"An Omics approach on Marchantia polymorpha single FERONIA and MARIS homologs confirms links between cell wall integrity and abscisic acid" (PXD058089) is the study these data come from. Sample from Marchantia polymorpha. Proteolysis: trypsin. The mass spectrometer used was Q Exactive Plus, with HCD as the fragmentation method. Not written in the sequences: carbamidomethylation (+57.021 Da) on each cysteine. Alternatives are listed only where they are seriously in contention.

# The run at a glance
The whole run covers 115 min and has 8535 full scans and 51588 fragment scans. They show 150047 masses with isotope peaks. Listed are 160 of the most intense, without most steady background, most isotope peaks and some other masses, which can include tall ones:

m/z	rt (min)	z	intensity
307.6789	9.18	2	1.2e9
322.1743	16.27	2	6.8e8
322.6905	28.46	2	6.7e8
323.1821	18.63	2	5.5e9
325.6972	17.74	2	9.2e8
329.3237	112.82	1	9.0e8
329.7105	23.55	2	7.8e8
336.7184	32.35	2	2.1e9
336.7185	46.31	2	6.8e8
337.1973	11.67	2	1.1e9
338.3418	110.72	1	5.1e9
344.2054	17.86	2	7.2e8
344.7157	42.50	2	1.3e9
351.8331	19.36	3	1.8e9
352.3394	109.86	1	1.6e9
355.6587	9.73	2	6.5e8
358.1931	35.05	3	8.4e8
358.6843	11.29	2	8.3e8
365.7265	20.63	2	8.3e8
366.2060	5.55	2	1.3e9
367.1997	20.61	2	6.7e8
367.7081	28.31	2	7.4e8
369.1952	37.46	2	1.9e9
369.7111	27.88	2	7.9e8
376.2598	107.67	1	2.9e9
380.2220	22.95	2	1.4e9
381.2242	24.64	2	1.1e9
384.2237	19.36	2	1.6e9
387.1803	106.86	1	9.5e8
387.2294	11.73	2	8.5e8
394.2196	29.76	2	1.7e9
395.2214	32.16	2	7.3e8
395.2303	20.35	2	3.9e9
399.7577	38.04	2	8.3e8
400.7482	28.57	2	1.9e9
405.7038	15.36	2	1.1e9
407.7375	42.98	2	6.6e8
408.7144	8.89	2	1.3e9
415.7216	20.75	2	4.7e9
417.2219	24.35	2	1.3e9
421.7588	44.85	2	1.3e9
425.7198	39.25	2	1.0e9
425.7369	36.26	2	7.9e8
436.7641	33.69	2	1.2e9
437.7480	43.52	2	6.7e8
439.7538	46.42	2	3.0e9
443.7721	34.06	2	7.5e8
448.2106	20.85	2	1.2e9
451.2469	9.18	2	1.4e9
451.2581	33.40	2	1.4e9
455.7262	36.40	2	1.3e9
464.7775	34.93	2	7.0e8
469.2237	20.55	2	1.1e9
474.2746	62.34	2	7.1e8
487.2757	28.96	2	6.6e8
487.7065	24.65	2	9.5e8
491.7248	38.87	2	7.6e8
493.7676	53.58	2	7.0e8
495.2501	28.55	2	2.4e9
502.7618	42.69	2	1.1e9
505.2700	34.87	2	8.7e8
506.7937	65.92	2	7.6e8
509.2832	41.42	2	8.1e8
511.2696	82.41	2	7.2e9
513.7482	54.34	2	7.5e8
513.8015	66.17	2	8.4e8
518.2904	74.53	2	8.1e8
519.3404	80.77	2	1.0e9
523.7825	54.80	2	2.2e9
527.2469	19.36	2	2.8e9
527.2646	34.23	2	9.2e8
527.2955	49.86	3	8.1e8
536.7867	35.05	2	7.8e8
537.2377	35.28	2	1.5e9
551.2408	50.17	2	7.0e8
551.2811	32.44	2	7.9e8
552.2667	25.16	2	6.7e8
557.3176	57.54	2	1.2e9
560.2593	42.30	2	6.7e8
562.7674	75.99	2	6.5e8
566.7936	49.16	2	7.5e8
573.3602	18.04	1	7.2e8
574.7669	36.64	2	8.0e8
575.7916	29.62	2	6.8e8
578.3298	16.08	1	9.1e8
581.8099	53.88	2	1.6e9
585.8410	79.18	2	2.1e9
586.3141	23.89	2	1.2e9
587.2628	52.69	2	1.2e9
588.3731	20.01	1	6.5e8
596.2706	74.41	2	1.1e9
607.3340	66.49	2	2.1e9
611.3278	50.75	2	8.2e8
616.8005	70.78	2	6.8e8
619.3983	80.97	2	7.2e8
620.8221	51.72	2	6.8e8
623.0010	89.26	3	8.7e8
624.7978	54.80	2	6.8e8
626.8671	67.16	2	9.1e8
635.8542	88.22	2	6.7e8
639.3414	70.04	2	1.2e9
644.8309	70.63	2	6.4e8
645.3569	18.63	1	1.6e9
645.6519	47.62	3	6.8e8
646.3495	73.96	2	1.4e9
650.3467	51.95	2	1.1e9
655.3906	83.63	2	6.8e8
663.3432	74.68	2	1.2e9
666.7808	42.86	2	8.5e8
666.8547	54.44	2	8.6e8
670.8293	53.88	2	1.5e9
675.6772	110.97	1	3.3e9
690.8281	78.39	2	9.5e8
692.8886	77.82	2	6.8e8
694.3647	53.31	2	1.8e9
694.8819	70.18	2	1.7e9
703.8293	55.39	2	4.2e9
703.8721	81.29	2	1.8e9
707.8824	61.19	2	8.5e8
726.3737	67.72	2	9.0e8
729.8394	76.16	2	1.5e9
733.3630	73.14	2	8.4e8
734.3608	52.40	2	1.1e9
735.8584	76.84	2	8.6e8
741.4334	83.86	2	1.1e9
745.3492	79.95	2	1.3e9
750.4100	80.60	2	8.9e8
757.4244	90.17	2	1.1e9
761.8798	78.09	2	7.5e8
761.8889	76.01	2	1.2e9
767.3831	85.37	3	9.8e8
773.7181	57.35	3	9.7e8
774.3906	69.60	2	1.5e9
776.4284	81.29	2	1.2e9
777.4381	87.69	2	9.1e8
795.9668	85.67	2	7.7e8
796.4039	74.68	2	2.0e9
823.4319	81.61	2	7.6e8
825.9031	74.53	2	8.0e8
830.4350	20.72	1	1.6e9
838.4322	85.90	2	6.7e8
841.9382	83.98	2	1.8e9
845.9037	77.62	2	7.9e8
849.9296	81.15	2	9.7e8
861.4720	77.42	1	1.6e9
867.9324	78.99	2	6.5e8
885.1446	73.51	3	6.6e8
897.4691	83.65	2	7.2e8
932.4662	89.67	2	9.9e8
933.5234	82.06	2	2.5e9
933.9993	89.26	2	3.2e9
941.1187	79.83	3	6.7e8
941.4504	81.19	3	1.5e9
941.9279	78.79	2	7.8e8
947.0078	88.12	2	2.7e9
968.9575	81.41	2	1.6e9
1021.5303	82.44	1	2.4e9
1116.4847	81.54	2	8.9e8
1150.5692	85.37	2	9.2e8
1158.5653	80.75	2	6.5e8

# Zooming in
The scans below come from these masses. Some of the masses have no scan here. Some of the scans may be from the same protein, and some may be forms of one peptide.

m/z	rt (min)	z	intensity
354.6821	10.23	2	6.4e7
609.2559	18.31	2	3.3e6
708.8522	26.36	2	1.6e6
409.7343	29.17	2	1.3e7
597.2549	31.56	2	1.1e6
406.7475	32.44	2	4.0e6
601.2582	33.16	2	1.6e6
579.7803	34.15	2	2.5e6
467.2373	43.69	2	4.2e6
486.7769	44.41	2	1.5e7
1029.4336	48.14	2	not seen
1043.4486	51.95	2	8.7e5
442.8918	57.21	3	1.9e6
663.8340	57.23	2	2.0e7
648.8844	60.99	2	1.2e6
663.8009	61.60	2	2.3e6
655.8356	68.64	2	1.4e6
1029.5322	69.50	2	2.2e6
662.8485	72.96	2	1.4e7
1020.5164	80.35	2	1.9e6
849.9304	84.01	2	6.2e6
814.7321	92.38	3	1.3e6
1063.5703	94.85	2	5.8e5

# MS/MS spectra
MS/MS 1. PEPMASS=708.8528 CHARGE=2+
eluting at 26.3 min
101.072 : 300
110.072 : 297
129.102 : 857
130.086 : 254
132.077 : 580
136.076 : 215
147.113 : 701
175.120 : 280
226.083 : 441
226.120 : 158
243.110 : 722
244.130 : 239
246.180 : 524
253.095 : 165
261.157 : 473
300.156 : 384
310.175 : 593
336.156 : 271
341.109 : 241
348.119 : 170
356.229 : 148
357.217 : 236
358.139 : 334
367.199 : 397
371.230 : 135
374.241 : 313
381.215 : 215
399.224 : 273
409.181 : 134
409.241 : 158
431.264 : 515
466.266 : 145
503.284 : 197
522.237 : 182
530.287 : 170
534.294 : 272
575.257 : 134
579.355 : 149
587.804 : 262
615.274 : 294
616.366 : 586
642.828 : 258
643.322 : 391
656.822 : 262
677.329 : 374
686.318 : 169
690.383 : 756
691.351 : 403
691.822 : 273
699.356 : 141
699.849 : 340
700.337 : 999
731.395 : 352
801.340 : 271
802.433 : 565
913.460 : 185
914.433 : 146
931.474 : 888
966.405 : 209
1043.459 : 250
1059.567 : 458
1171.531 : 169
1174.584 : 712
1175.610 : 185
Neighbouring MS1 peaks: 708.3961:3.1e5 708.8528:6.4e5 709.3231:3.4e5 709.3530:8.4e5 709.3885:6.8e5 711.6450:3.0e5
Plausible peptides:
1) NQDKEADLEQVK 99%
From: MAT1 centre domain-containing protein (AXG93_4448s1000, A0A176VFG2)
Peak annotations: immonium Q = 101.072, y1-H2O = 129.102, y1-NH3 = 130.086, y1 = 147.113, b2-NH3 = 226.083, b2 = 243.110, DK internal = 244.130, y2 = 246.180, ADL internal = 300.156, b3-NH3 = 341.109, y3-H2O = 356.229, y3-NH3 = 357.217, b3 = 358.139, y3 = 374.241, y4 = 503.284, b9++ = 522.237, y9++ = 530.287, y10++ = 587.804, b5 = 615.274, y5 = 616.366, y11-H2O++ = 642.828, y11-NH3++ = 643.322, b6 = 686.318, p-H2O++ = 699.849, p-NH3++ = 700.337, y6 = 731.395, b7 = 801.340, y7 = 802.433, y8-H2O = 913.460, b8 = 914.433, y8 = 931.474, b9 = 1043.459, y9 = 1059.567, b10 = 1171.531, y10 = 1174.584

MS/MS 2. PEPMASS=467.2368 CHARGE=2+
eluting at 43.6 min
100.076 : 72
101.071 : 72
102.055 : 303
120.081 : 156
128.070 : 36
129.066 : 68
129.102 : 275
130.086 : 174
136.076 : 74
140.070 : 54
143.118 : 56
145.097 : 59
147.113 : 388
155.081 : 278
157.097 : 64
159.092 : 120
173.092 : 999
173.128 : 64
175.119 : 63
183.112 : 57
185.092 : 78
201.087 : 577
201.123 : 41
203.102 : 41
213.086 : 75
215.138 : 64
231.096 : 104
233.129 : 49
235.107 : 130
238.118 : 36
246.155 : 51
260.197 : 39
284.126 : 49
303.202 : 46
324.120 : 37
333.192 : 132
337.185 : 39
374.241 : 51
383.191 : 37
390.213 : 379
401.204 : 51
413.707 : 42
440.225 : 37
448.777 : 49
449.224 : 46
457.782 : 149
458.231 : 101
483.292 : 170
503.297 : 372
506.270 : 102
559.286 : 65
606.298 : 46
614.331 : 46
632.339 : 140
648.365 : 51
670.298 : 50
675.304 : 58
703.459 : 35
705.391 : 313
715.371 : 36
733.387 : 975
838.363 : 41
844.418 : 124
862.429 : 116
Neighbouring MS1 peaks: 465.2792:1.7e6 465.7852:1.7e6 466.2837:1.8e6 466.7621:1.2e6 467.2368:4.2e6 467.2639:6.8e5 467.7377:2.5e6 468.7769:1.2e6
Plausible peptides:
1) AETELGWK 99%
From: UDP-glucose 4-epimerase (AXG93_1864s1280, A0A176WQX0)
Peak annotations: immonium E = 102.055, y1-H2O = 129.102, y1-NH3 = 130.086, y1 = 147.113, immonium W = 159.092, a2 = 173.092, b2 = 201.087, ET-CO internal = 203.102, ET-H2O internal = 213.086, ET internal = 231.096, b3-H2O = 284.126, y2 = 333.192, y3 = 390.213, TELG internal = 401.204, p-H2O++ = 458.231, y4 = 503.297, y5-H2O = 614.331, y5 = 632.339, y6-H2O = 715.371, y6 = 733.387, y7-H2O = 844.418, y7 = 862.429

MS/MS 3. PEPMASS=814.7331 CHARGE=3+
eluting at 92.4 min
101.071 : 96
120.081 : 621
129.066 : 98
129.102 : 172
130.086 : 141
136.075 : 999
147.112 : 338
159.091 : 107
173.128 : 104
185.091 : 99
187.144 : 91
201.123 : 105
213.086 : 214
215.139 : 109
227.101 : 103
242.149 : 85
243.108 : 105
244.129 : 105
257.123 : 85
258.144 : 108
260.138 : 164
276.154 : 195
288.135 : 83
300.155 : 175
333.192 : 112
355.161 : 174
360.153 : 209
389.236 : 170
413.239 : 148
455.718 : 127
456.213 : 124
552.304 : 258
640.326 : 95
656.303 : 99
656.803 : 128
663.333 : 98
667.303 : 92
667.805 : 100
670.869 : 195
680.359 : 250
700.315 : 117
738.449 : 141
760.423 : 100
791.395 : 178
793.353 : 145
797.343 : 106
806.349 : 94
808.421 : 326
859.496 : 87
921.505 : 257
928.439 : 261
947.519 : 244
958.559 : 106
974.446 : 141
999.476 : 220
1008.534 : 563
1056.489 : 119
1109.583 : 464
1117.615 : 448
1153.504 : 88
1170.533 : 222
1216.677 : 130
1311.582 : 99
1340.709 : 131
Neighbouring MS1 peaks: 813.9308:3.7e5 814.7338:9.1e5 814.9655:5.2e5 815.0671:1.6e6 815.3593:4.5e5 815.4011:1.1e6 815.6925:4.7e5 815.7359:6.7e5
Plausible peptides:
1) DPFPEQTLAGNYTSLQQYLEK 99%
From: E3 ubiquitin-protein ligase (AXG93_3483s1160, A0A176WBV9)
Peak annotations: immonium Q = 101.071, immonium F = 120.081, AG internal = 129.066, y1-H2O = 129.102, y1-NH3 = 130.086, immonium Y = 136.075, y1 = 147.112, SL-CO internal = 173.128, a2 = 185.091, TL-CO internal = 187.144, SL internal = 201.123, b2 = 213.086, TL internal = 215.139, PE internal = 227.101, LQ internal = 242.149, AGN internal = 243.108, QQ internal = 257.123, y2-H2O = 258.144, y2 = 276.154, PEQ internal = 355.161, b3 = 360.153, y3 = 389.236, y4 = 552.304, PEQTLA internal = 640.326, y5-NH3 = 663.333, y5 = 680.359, y6-NH3 = 791.395, b7-H2O = 797.343, y6 = 808.421, y7 = 921.505, b8 = 928.439, b9 = 999.476, y8 = 1008.534, b10 = 1056.489, y9 = 1109.583, b11-NH3 = 1153.504, b11 = 1170.533

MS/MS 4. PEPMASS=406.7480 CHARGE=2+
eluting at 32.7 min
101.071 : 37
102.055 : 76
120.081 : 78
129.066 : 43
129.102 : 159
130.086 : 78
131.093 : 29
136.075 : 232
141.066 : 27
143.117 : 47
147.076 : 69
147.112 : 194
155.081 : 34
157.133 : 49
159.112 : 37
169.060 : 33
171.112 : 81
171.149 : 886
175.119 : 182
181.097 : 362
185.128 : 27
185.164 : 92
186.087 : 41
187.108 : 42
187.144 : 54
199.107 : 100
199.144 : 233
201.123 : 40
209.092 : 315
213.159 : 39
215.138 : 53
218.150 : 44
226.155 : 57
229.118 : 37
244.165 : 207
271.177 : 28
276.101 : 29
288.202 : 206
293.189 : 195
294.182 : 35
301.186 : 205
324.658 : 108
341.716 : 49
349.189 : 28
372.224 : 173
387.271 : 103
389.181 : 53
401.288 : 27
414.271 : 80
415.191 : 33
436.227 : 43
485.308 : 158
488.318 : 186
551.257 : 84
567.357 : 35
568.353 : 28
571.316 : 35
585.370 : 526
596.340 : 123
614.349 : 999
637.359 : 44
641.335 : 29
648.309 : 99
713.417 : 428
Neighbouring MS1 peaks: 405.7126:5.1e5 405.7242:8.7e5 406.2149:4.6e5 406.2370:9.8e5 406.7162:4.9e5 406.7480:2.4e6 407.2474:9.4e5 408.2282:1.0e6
Plausible peptides:
1) VVELAGPK 99%
From: UDP-glucose 4-epimerase (AXG93_1864s1280, A0A176WQX0)
Peak annotations: AG-CO internal = 101.071, immonium E = 102.055, AG internal = 129.066, y1-H2O = 129.102, y1-NH3 = 130.086, y1 = 147.112, GP internal = 155.081, LA-CO internal = 157.133, a2 = 171.149, LA internal = 185.128, b2 = 199.144, VE-CO internal = 201.123, y2-H2O = 226.155, VE internal = 229.118, y2 = 244.165, y3 = 301.186, y4 = 372.224, y5 = 485.308, y6-H2O = 596.340, y6 = 614.349, y7 = 713.417

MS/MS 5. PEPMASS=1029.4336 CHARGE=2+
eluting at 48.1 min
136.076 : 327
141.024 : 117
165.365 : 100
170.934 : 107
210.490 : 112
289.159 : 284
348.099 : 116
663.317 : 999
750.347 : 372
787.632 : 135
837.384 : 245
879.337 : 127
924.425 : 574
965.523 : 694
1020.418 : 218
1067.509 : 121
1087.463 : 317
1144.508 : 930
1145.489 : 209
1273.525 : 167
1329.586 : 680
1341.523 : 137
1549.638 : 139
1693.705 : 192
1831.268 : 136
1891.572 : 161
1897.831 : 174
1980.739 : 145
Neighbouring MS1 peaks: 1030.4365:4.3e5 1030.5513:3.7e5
Plausible peptides:
1) GGSYGSGYGQGYSSSPGGYGGR 90%
From: RRM domain-containing protein (AXG93_3617s1200, A0A176WDB5)
Peak annotations: immonium Y = 136.076, y3 = 289.159, y7 = 663.317, y8 = 750.347, y9 = 837.384, y10 = 924.425, p-H2O++ = 1020.418, y11 = 1087.463, y12 = 1144.508, y14 = 1329.586, b17 = 1549.638, y18 = 1693.705

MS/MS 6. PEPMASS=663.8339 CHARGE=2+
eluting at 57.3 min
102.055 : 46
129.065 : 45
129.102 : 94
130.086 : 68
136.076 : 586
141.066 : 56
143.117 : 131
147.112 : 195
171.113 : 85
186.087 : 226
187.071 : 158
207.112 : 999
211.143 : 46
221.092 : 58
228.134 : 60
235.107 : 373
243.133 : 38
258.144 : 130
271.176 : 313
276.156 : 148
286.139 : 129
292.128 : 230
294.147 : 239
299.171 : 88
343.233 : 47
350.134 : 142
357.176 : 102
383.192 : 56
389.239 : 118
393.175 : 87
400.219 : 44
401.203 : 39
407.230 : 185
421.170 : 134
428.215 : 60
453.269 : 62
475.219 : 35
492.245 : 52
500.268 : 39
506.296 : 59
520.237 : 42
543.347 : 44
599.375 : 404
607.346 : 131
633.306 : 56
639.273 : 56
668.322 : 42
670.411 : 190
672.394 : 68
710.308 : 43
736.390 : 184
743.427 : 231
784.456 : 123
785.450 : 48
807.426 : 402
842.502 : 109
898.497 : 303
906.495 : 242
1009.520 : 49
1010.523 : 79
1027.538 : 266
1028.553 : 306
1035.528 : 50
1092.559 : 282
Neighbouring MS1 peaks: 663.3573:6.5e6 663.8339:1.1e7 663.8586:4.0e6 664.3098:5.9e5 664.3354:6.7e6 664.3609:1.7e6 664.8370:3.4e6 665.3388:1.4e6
Plausible peptides:
1) AYGEVAETVIM(+15.99)K 99%
From: RRM domain-containing protein (AXG93_3617s1200, A0A176WDB5)
Peak annotations: immonium E = 102.055, y1-H2O = 129.102, y1-NH3 = 130.086, immonium Y = 136.076, VA-CO internal = 143.117, y1 = 147.112, VA internal = 171.113, GE internal = 187.071, a2 = 207.112, YG internal = 221.092, b2 = 235.107, GEV internal = 286.139, b3 = 292.128, y2 = 294.147, y3-CH4SO = 343.233, YGE internal = 350.134, GEVA internal = 357.176, a4 = 393.175, VAET internal = 401.203, y3 = 407.230, b4 = 421.170, a5 = 492.245, y4 = 506.296, b5 = 520.237, y5-CH4SO = 543.347, y5 = 607.346, y6-CH4SO = 672.394, y6 = 736.390, y7-CH4SO = 743.427, y7 = 807.426, y8 = 906.495, y10-CH4SO = 1028.553, y9 = 1035.528, y10 = 1092.559
Probably co-isolated: AGGLENNAPLLEK/2 at m/z 663.36, with b2 = 129.065, b3 = 186.087, y2 = 276.156, b4 = 299.171, y3 = 389.239, b5 = 428.215, y5 = 599.375, y6 = 670.411, y7 = 784.456, y8 = 898.497, y9 = 1027.538

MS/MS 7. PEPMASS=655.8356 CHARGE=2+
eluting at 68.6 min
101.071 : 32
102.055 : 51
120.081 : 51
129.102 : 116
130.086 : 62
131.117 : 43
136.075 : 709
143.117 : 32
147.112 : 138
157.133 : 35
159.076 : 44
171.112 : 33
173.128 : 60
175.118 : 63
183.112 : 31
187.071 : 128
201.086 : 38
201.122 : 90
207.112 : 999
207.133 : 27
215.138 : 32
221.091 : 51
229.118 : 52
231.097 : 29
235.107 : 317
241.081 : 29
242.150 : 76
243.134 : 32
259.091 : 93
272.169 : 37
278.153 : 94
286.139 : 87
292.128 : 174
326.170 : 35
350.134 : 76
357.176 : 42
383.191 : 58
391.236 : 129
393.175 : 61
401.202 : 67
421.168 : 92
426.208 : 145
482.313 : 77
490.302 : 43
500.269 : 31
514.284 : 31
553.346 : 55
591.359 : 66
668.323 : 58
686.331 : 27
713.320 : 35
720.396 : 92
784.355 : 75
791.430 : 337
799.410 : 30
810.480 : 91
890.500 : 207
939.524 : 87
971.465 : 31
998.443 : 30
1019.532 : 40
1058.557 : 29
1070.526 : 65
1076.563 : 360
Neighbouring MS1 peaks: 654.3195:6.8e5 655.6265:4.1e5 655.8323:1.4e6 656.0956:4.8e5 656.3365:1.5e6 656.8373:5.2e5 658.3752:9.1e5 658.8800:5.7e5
Against scan 6, the neutral mass is about 16.00 Da lighter. Recurring here: scan 6's b2, b3, b4 and y1. Shifted by that mass: scan 6's y2 to 278.153, y3 to 391.236, y4 to 490.302, y6 to 720.396, y7 to 791.430.
Plausible peptides:
1) AYGEVAETVIMK 99%
From: RRM domain-containing protein (AXG93_3617s1200, A0A176WDB5)
Peak annotations: immonium E = 102.055, y1-H2O = 129.102, y1-NH3 = 130.086, immonium Y = 136.075, VA-CO internal = 143.117, y1 = 147.112, GE-CO internal = 159.076, VA internal = 171.112, TV-CO internal = 173.128, TV-H2O internal = 183.112, GE internal = 187.071, AE internal = 201.086, TV internal = 201.122, a2 = 207.112, YG internal = 221.091, EV internal = 229.118, ET internal = 231.097, b2 = 235.107, y2 = 278.153, GEV internal = 286.139, b3 = 292.128, YGE internal = 350.134, GEVA internal = 357.176, y3 = 391.236, a4 = 393.175, VAET internal = 401.202, b4 = 421.168, y4 = 490.302, y6 = 720.396, y7 = 791.430, y8 = 890.500, y9 = 1019.532, y10-H2O = 1058.557, y10 = 1076.563

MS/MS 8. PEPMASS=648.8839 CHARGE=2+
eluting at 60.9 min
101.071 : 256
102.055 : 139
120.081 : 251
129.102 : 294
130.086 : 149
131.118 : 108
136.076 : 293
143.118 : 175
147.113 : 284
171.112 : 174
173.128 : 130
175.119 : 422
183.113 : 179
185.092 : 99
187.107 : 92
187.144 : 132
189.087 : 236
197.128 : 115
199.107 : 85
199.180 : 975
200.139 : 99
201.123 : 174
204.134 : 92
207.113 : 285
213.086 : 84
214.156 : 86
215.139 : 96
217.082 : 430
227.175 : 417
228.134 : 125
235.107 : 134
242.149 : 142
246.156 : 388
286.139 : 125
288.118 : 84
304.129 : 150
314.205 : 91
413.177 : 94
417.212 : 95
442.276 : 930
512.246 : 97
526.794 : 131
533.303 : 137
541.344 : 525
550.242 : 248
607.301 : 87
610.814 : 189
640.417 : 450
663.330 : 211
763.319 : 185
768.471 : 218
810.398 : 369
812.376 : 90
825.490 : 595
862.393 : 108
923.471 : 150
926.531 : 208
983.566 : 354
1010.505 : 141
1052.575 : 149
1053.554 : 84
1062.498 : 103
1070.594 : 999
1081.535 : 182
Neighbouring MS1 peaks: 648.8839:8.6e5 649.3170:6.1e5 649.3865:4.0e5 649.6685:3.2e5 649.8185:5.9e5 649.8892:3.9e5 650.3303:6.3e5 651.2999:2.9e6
Plausible peptides:
1) LLSGTGQVVPVAR 99%
From: E3 ubiquitin-protein ligase (AXG93_3483s1160, A0A176WBV9)
Peak annotations: immonium Q = 101.071, VA-CO internal = 143.118, VA internal = 171.112, LS-CO internal = 173.128, y1 = 175.119, LS-H2O internal = 183.113, VP internal = 197.128, a2 = 199.180, QV-CO internal = 200.139, LS internal = 201.123, b2 = 227.175, QV internal = 228.134, y2 = 246.156, b3 = 314.205, y4 = 442.276, y11-H2O++ = 526.794, y5 = 541.344, y6 = 640.417, y7 = 768.471, y8 = 825.490, y9 = 926.531, y10 = 983.566, y11-H2O = 1052.575, y11 = 1070.594

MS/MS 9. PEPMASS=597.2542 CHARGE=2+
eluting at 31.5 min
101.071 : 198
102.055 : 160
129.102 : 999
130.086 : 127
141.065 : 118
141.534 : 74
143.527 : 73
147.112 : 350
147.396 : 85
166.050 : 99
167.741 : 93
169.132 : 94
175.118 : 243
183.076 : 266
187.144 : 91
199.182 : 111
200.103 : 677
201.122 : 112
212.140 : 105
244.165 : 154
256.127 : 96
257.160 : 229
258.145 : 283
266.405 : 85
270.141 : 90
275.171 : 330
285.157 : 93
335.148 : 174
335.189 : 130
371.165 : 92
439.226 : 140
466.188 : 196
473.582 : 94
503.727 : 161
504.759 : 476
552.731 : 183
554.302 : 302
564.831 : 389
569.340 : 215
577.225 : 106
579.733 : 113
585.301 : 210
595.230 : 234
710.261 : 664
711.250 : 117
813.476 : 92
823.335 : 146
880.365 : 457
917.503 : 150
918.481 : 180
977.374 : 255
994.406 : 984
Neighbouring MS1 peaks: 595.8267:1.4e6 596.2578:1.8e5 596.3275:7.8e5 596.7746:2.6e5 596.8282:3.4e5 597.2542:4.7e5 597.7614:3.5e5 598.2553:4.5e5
Plausible peptides:
1) AQNGIDEMCR 99%
From: UDP-glucose 4-epimerase (AXG93_1864s1280, A0A176WQX0)
Peak annotations: immonium Q = 101.071, immonium E = 102.055, y1 = 175.118, b2-NH3 = 183.076, b2 = 200.103, NGI internal = 285.157, y2 = 335.148, b4 = 371.165, y3 = 466.188, y9-H2O++ = 552.731, y4-H2O = 577.225, y4 = 595.230, y5 = 710.261, y6 = 823.335, y7 = 880.365, y8-NH3 = 977.374, y8 = 994.406

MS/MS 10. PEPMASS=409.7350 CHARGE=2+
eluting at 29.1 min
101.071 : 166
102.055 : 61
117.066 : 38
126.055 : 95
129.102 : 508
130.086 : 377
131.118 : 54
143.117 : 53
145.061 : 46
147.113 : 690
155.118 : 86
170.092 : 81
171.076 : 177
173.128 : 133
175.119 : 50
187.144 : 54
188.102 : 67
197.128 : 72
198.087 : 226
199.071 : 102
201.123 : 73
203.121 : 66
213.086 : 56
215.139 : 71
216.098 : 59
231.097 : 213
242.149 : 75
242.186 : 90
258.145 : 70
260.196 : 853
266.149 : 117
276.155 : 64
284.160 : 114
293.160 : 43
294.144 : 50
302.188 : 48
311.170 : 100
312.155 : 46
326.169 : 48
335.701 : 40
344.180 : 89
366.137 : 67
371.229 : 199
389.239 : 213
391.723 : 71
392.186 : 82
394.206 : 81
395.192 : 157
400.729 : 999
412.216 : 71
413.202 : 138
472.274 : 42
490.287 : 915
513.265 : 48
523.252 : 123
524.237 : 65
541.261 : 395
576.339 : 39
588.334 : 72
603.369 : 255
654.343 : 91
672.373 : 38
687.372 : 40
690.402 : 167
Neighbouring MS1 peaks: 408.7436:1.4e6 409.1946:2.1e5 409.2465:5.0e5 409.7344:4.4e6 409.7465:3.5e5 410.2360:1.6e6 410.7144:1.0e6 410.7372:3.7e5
Plausible peptides:
1) QSITELK 99%
From: Glutamyl-tRNA(Gln) amidotransferase subunit B, chloroplastic/mitochondrial (GATB, A0A176WMY5)
Peak annotations: a1 = 101.071, immonium E = 102.055, y1-H2O = 129.102, y1-NH3 = 130.086, y1 = 147.113, SI-CO internal = 173.128, IT-CO internal = 187.144, a2 = 188.102, IT-H2O internal = 197.128, b2-H2O = 198.087, b2-NH3 = 199.071, SI internal = 201.123, TE-H2O internal = 213.086, IT internal = 215.139, b2 = 216.098, TE internal = 231.097, y2-H2O = 242.186, y2 = 260.196, y5++ = 302.188, b3-H2O = 311.170, b3-NH3 = 312.155, ITE-H2O internal = 326.169, ITE internal = 344.180, y3-H2O = 371.229, y3 = 389.239, p-H2O++ = 400.729, b4-H2O = 412.216, b4-NH3 = 413.202, y4-H2O = 472.274, y4 = 490.287, b5-H2O = 541.261, y5 = 603.369, b6-H2O = 654.343, y6 = 690.402

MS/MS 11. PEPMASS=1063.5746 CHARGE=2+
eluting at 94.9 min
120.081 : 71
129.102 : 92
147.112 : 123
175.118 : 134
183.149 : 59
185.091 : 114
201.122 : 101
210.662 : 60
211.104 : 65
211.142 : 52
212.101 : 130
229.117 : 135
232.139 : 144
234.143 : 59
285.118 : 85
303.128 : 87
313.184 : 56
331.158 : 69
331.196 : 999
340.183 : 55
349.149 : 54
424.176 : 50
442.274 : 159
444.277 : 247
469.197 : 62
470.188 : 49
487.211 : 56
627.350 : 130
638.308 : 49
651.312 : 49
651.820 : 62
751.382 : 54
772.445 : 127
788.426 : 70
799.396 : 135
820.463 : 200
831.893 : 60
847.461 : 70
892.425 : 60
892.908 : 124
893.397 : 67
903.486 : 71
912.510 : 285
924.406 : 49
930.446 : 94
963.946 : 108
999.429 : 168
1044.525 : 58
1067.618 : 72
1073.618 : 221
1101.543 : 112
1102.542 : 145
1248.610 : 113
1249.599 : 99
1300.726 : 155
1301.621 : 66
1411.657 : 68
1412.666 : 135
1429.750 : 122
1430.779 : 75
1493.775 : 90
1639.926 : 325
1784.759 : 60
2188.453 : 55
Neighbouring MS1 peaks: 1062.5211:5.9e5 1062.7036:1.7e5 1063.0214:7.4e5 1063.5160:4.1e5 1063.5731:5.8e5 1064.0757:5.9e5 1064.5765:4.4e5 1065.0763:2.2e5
Plausible peptides:
1) STNPSPLENLSTLSQLLPSK 90%
From: E3 ubiquitin-protein ligase (AXG93_3483s1160, A0A176WBV9)
Peak annotations: y1-H2O = 129.102, y1 = 147.112, PL-CO internal = 183.149, PS internal = 185.091, LS internal = 201.122, PL internal = 211.142, NP internal = 212.101, y2 = 234.143, b3-H2O = 285.118, b3 = 303.128, y3-H2O = 313.184, y3 = 331.196, PLE internal = 340.183, y4 = 444.277, b5-H2O = 469.197, b5-NH3 = 470.188, b5 = 487.211, PSPLEN internal = 638.308, y7 = 772.445, y15++ = 820.463, y17-H2O++ = 903.486, y17++ = 912.510, y10 = 1073.618, y12 = 1300.726, y15 = 1639.926
Probably co-isolated: DLIGPAM(+15.99)YFGLMGDGQPIGR/2 at m/z 1062.52, with y1 = 175.118, b2 = 229.117, y2 = 232.139, y4 = 442.274, y6 = 627.350, y8 = 799.396, y9 = 930.446

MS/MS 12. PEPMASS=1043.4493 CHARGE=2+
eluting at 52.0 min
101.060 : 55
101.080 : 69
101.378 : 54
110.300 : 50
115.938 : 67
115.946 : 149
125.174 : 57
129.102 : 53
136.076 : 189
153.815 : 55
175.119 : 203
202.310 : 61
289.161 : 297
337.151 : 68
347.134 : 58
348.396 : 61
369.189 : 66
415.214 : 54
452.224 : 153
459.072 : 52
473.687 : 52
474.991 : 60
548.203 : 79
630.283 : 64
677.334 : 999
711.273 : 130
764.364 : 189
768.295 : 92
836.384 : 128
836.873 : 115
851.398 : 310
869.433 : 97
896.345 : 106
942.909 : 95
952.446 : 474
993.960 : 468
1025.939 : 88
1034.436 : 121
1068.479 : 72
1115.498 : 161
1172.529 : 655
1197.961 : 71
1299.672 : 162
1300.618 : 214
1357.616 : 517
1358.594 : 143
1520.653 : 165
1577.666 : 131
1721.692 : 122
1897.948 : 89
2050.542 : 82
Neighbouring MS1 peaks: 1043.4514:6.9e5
Plausible peptides:
1) GGSYGSGYGQGYTSSPGAYGGR 99%
From: a variant or close relative of RRM domain-containing protein (AXG93_3617s1200, A0A176WDB5)
Peak annotations: immonium Y = 136.076, y1 = 175.119, y3 = 289.161, b4-H2O = 347.134, y4 = 452.224, b7-H2O = 548.203, y7 = 677.334, b8-H2O = 711.273, y8 = 764.364, b9-H2O = 768.295, y9 = 851.398, b10-H2O = 896.345, y19++ = 942.909, y10 = 952.446, p-H2O++ = 1034.436, y11 = 1115.498, y12 = 1172.529, y14 = 1357.616

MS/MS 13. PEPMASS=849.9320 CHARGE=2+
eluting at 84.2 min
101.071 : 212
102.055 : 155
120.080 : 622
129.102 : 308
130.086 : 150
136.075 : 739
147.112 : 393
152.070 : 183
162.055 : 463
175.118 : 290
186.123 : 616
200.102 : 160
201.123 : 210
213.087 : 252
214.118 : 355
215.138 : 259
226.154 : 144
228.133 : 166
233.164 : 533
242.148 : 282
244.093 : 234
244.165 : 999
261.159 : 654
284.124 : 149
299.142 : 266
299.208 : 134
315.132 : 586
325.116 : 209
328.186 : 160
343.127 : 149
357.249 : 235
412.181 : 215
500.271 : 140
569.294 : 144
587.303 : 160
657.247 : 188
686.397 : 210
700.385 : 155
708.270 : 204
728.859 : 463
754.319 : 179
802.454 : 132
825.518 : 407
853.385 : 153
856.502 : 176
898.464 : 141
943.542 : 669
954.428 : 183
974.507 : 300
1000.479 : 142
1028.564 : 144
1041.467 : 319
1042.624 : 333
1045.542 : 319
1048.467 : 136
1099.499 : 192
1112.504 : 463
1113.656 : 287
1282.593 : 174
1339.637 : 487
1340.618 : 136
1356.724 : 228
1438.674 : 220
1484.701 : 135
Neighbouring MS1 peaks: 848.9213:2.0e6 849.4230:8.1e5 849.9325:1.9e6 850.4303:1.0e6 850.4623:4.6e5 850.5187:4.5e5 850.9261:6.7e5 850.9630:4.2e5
Plausible peptides:
1) IFVGGLASTVTEDDFK 99%
From: RRM domain-containing protein (AXG93_3617s1200, A0A176WDB5)
Peak annotations: immonium E = 102.055, immonium F = 120.080, y1-H2O = 129.102, y1-NH3 = 130.086, y1 = 147.112, VGG internal = 214.118, GGL internal = 228.133, a2 = 233.164, GLA internal = 242.148, b2 = 261.159, y6 = 754.319, y7 = 853.385, y8 = 954.428, b11-H2O = 1028.564, y9 = 1041.467, y10 = 1112.504, y12 = 1282.593, y13 = 1339.637, y14 = 1438.674

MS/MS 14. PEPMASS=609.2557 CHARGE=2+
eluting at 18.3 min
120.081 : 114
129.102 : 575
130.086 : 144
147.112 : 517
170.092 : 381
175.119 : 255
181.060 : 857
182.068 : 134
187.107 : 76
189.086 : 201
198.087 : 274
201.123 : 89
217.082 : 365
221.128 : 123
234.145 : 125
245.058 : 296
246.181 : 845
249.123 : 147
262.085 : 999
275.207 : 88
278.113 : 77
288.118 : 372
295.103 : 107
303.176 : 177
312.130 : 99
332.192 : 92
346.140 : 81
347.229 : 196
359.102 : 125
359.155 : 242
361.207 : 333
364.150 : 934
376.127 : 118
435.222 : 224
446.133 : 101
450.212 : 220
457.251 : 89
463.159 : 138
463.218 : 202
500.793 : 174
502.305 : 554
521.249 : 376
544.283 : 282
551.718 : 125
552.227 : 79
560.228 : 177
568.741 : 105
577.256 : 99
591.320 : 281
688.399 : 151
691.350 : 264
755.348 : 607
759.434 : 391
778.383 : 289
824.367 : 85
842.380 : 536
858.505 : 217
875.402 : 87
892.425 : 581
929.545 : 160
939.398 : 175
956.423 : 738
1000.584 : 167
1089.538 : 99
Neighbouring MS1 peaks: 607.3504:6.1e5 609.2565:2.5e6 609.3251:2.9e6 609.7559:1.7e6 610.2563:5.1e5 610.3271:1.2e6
Plausible peptides:
1) NM(+15.99)NSFSAM(+15.99)QR 99%
From: Glutamyl-tRNA(Gln) amidotransferase subunit B, chloroplastic/mitochondrial (GATB, A0A176WMY5)
Peak annotations: immonium F = 120.081, y1 = 175.119, b2-CH4SO = 198.087, b2-NH3 = 245.058, b2 = 262.085, y2 = 303.176, b3-CH4SO = 312.130, b3-NH3 = 359.102, b3 = 376.127, b4-NH3 = 446.133, y3 = 450.212, y4-CH4SO = 457.251, b4 = 463.159, y4 = 521.249, y5-CH4SO = 544.283, y9++ = 552.227, p-CH4SO++ = 577.256, y6-CH4SO = 691.350, y6 = 755.348, y7-CH4SO = 778.383, y7-H2O = 824.367, y7 = 842.380, y8-CH4SO = 892.425, y8-NH3 = 939.398, y8 = 956.423

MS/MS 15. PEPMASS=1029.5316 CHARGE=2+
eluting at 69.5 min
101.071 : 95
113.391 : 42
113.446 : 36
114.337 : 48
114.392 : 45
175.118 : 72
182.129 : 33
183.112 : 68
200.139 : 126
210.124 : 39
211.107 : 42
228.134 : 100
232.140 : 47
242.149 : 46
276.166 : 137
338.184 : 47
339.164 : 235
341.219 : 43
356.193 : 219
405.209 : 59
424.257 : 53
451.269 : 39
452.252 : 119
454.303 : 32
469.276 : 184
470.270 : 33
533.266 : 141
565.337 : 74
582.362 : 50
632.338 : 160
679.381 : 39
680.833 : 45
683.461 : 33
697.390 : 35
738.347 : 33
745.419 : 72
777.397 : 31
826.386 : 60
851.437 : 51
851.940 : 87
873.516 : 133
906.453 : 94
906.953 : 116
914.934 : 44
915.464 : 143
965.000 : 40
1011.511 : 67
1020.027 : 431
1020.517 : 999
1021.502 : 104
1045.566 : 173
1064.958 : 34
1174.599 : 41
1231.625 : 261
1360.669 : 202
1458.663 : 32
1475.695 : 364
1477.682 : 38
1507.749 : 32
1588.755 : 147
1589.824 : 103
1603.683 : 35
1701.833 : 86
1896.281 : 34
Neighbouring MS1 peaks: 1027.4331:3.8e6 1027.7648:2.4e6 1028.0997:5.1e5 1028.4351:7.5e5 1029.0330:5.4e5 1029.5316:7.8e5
Plausible peptides:
1) QVQLIDEGEGDKIVQETR with an M+1 precursor 99%
From: Glutamyl-tRNA(Gln) amidotransferase subunit B, chloroplastic/mitochondrial (GATB, A0A176WMY5)
Peak annotations: a1 = 101.071, y1 = 175.118, a2 = 200.139, b2-H2O = 210.124, b2-NH3 = 211.107, b2 = 228.134, QL internal = 242.149, y2 = 276.166, b3-H2O = 338.184, b3-NH3 = 339.164, VQL internal = 341.219, b3 = 356.193, y3 = 405.209, b4-H2O = 451.269, b4-NH3 = 452.252, VQLI internal = 454.303, b4 = 469.276, y4 = 533.266, b5-NH3 = 565.337, b5 = 582.362, y5 = 632.338, b6-H2O = 679.381, y12++ = 680.833, b6 = 697.390, y13++ = 738.347, y6 = 745.419, y15++ = 851.437, y15++ isotope = 851.940, y7 = 873.516, y16-H2O++ = 906.453, y16-NH3++ = 906.953, y16++ = 915.464, y17++ = 965.000, p-H2O++ = 1020.027, p-NH3++ = 1020.517, y9 = 1045.566, y10 = 1174.599, y11 = 1231.625, y12 = 1360.669, y13-NH3 = 1458.663, y13 = 1475.695, b14-NH3 = 1507.749

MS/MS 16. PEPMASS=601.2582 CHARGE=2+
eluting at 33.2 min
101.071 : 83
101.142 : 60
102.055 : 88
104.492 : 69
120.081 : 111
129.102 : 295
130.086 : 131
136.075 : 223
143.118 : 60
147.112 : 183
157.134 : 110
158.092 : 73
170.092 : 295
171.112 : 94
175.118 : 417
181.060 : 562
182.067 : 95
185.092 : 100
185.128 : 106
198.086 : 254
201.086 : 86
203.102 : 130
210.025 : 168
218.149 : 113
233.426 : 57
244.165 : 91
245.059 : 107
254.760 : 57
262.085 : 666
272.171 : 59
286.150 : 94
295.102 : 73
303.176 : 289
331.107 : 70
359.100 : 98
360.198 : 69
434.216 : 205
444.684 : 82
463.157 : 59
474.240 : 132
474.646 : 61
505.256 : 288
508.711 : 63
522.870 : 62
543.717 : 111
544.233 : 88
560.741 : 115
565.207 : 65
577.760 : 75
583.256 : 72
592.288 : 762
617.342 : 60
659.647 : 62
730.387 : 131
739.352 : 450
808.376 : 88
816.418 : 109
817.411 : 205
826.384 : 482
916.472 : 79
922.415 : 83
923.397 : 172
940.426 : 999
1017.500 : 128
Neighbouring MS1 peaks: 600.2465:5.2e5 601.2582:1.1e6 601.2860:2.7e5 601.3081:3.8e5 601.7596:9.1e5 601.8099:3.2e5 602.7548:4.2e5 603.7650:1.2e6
Relative to scan 14, the neutral mass is about 16.00 Da lighter. The peaks in common include that scan's b2, b4, y1 and y2. Shifted by that mass: that scan's y3 to 434.216, y4 to 505.256, y6 to 739.352, y7 to 826.384, y8 to 940.426.
Plausible peptides:
1) NM(+15.99)NSFSAMQR 99%
From: Glutamyl-tRNA(Gln) amidotransferase subunit B, chloroplastic/mitochondrial (GATB, A0A176WMY5)
Peak annotations: immonium Q = 101.071, immonium F = 120.081, y1-NH3 = 158.092, y1 = 175.118, b2-CH4SO = 198.086, b2-NH3 = 245.059, b2 = 262.085, y2-NH3 = 286.150, y2 = 303.176, b3-NH3 = 359.100, y3 = 434.216, b4 = 463.157, y4 = 505.256, y9++ = 544.233, y5 = 592.288, y6 = 739.352, y7-H2O = 808.376, y7 = 826.384, y8-H2O = 922.415, y8-NH3 = 923.397, y8 = 940.426

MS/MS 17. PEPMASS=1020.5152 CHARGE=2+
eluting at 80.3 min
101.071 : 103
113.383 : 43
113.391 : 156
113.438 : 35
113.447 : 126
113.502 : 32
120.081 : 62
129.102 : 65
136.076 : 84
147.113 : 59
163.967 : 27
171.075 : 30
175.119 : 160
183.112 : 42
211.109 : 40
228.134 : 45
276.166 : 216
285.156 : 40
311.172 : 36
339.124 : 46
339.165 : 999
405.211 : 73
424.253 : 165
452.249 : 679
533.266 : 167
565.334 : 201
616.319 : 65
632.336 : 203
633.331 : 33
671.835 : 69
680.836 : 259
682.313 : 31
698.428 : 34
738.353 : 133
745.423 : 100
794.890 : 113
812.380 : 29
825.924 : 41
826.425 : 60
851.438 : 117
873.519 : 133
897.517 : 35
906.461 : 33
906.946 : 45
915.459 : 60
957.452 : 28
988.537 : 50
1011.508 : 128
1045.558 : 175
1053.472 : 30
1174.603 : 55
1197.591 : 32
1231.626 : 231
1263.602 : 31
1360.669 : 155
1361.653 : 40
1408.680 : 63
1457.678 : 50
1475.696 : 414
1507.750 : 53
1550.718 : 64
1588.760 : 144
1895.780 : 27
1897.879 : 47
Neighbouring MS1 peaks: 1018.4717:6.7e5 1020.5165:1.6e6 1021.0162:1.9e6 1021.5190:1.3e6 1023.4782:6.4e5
Plausible peptides:
1) (-17.03)-QVQLIDEGEGDKIVQETR 99%
From: Glutamyl-tRNA(Gln) amidotransferase subunit B, chloroplastic/mitochondrial (GATB, A0A176WMY5)
Peak annotations: immonium Q = 101.071, y1 = 175.119, a2 = 183.112, b2 = 211.109, VQ internal = 228.134, y2 = 276.166, a3 = 311.172, b3 = 339.165, y3 = 405.211, a4 = 424.253, b4 = 452.249, y4 = 533.266, b5 = 565.334, y11++ = 616.319, y5 = 632.336, y12-H2O++ = 671.835, y12++ = 680.836, y13++ = 738.353, y6 = 745.423, y14++ = 794.890, y15++ = 851.438, y7 = 873.519, y16-H2O++ = 906.461, y16-NH3++ = 906.946, y16++ = 915.459, y8 = 988.537, p-H2O++ = 1011.508, y9 = 1045.558, y10 = 1174.603, y11 = 1231.626, y12 = 1360.669, b13 = 1408.680, y13-H2O = 1457.678, y13 = 1475.696, b14 = 1507.750, y14 = 1588.760

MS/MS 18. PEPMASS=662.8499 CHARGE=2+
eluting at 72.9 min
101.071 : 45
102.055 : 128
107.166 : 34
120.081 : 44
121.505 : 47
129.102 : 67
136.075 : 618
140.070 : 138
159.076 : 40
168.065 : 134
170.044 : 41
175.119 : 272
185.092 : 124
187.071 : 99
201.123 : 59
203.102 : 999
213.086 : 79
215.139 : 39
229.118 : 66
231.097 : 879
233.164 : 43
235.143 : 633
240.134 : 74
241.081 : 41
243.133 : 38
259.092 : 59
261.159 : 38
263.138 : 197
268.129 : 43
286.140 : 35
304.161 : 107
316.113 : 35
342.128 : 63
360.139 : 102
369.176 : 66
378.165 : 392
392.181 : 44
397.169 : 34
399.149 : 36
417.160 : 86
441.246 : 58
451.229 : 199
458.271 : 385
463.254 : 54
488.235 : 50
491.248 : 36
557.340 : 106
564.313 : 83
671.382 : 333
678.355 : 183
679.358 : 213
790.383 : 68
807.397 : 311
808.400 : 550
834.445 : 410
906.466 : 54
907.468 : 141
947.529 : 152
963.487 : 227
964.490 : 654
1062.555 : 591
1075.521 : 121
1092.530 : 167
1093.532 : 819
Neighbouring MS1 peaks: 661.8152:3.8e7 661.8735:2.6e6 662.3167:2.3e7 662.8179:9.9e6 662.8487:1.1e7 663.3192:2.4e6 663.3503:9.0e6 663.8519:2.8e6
Plausible peptides:
1) YVDLYNVPVSR 99%
From: Uncharacterized protein (AXG93_131s1020, A0A176W1S6)
Peak annotations: immonium Y = 136.075, y1 = 175.119, DL-CO internal = 201.123, DL internal = 229.118, a2 = 235.143, b2 = 263.138, b3 = 378.165, DLY internal = 392.181, y4-NH3 = 441.246, y4 = 458.271, a4 = 463.254, b4 = 491.248, y5 = 557.340, y6 = 671.382, y7 = 834.445, y8 = 947.529, y9 = 1062.555
Probably co-isolated: TEEGVENLFER/2 at m/z 661.81, with b2 = 231.097, y2 = 304.161, b3 = 360.139, b4 = 417.160, y3 = 451.229, y4 = 564.313, y5 = 678.355, y6 = 807.397, y7 = 906.466, y8 = 963.487, y9 = 1092.530

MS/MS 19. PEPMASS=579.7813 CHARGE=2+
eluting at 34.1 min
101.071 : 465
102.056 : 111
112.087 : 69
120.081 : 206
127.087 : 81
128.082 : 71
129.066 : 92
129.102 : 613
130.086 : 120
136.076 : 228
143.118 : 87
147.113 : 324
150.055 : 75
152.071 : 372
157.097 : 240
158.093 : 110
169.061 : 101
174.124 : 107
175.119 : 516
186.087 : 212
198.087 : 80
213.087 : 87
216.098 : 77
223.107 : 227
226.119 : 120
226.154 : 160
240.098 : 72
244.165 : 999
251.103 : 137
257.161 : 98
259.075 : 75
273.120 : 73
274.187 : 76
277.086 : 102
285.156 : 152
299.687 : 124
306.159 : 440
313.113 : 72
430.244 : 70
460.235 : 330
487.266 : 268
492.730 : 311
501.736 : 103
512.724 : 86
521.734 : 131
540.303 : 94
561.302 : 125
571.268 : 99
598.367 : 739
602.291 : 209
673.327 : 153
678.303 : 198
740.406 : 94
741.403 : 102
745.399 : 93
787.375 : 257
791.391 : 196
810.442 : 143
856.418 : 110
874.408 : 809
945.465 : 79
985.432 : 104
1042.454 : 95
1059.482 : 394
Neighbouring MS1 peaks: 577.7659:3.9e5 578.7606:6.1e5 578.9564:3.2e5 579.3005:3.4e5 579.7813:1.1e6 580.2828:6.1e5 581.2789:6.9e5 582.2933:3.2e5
Plausible peptides:
1) VGQSNADGWPK 99%
From: E3 ubiquitin-protein ligase (AXG93_3483s1160, A0A176WBV9)
Peak annotations: immonium Q = 101.071, a2 = 129.102, y1-NH3 = 130.086, y1 = 147.113, b2 = 157.097, GQ-CO internal = 158.093, GQ internal = 186.087, QS-H2O internal = 198.087, QS internal = 216.098, y2-H2O = 226.154, y2 = 244.165, a3 = 257.161, GQS internal = 273.120, b3 = 285.156, y3 = 430.244, y4 = 487.266, y9-H2O++ = 492.730, y9++ = 501.736, y10-NH3++ = 521.734, p-NH3++ = 571.268, y5 = 602.291, y6 = 673.327, y7 = 787.375, y8 = 874.408, y9-NH3 = 985.432, y10-NH3 = 1042.454, y10 = 1059.482

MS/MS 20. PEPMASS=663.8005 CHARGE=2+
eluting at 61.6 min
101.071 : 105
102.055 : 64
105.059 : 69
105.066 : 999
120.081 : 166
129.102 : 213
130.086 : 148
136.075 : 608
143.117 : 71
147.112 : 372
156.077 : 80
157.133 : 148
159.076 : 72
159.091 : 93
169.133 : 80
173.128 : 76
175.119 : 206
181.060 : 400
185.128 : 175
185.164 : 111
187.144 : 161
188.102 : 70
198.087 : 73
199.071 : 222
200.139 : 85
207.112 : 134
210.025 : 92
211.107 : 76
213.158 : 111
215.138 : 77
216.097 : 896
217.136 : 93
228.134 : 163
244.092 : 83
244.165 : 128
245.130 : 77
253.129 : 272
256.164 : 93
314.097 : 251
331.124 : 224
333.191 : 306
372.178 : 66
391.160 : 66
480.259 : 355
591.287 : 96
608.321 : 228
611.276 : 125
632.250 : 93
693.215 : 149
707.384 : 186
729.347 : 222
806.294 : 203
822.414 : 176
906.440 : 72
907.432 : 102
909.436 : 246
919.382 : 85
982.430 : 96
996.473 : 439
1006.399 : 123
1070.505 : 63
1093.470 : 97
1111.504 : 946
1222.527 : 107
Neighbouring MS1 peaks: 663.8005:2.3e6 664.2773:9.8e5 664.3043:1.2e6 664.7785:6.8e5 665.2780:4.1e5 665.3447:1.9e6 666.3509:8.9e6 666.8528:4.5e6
Plausible peptides:
1) SQDSSDVQFWK 99%
From: E3 ubiquitin-protein ligase (AXG93_3483s1160, A0A176WBV9)
Peak annotations: immonium Q = 101.071, immonium F = 120.081, y1-H2O = 129.102, y1-NH3 = 130.086, y1 = 147.112, immonium W = 159.091, a2 = 188.102, b2-H2O = 198.087, b2-NH3 = 199.071, VQ-CO internal = 200.139, b2 = 216.097, VQ internal = 228.134, QD internal = 244.092, b3-NH3 = 314.097, b3 = 331.124, y2 = 333.191, y3 = 480.259, y4-NH3 = 591.287, y4 = 608.321, y10-H2O++ = 611.276, y5 = 707.384, y6 = 822.414, y7 = 909.436, y8 = 996.473, y9 = 1111.504, y10-NH3 = 1222.527

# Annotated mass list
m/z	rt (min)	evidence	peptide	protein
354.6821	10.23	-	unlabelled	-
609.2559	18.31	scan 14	NM(+15.99)NSFSAM(+15.99)QR	GATB
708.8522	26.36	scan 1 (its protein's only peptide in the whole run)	NQDKEADLEQVK	MAT1 centre domain-containing protein (A0A176VFG2) (rests on one peptide)
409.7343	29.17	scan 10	QSITELK	GATB
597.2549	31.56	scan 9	AQNGIDEMCR	UDP-glucose 4-epimerase (A0A176WQX0)
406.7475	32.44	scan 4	VVELAGPK	UDP-glucose 4-epimerase (A0A176WQX0)
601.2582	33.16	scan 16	NM(+15.99)NSFSAMQR	GATB
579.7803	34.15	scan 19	VGQSNADGWPK	E3 ubiquitin-protein ligase (A0A176WBV9)
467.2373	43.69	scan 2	AETELGWK	UDP-glucose 4-epimerase (A0A176WQX0)
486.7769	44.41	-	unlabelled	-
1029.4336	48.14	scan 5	GGSYGSGYGQGYSSSPGGYGGR	RRM domain-containing protein (A0A176WDB5)
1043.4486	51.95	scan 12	GGSYGSGYGQGYTSSPGAYGGR	a variant or close relative of RRM domain-containing protein (A0A176WDB5)
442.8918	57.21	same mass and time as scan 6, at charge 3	AYGEVAETVIM(+15.99)K	RRM domain-containing protein (A0A176WDB5)
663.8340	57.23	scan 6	AYGEVAETVIM(+15.99)K	RRM domain-containing protein (A0A176WDB5)
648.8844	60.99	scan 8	LLSGTGQVVPVAR	E3 ubiquitin-protein ligase (A0A176WBV9)
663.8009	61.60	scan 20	SQDSSDVQFWK	E3 ubiquitin-protein ligase (A0A176WBV9)
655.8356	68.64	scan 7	AYGEVAETVIMK	RRM domain-containing protein (A0A176WDB5)
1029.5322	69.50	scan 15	QVQLIDEGEGDKIVQETR with an M+1 precursor	GATB
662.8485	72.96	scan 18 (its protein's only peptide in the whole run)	YVDLYNVPVSR	Uncharacterized protein (A0A176W1S6) (rests on one peptide)
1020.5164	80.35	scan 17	(-17.03)-QVQLIDEGEGDKIVQETR	GATB
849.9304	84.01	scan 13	IFVGGLASTVTEDDFK	RRM domain-containing protein (A0A176WDB5)
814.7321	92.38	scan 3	DPFPEQTLAGNYTSLQQYLEK	E3 ubiquitin-protein ligase (A0A176WBV9)
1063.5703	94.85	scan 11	STNPSPLENLSTLSQLLPSK	E3 ubiquitin-protein ligase (A0A176WBV9)

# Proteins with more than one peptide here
- Scans 2, 4 and 9: 3 peptides of UDP-glucose 4-epimerase (AXG93_1864s1280, A0A176WQX0). These scans cover residues 60-67 and 384-401 of its 463 residues.
- Scans 3, 8, 11, 19 and 20: 5 peptides of E3 ubiquitin-protein ligase (AXG93_3483s1160, A0A176WBV9). These scans cover residues 770-780, 826-845, 1859-1890 and 2008-2020 of its 2282 residues.
- Scans 5, 6, 7, 12 and 13: 4 peptides of RRM domain-containing protein (AXG93_3617s1200, A0A176WDB5) or of its close relatives.
- Scans 10, 14, 15, 16 and 17: 3 peptides of Glutamyl-tRNA(Gln) amidotransferase subunit B, chloroplastic/mitochondrial (GATB, A0A176WMY5). These scans cover residues 324-333, 342-359 and 469-475 of its 586 residues.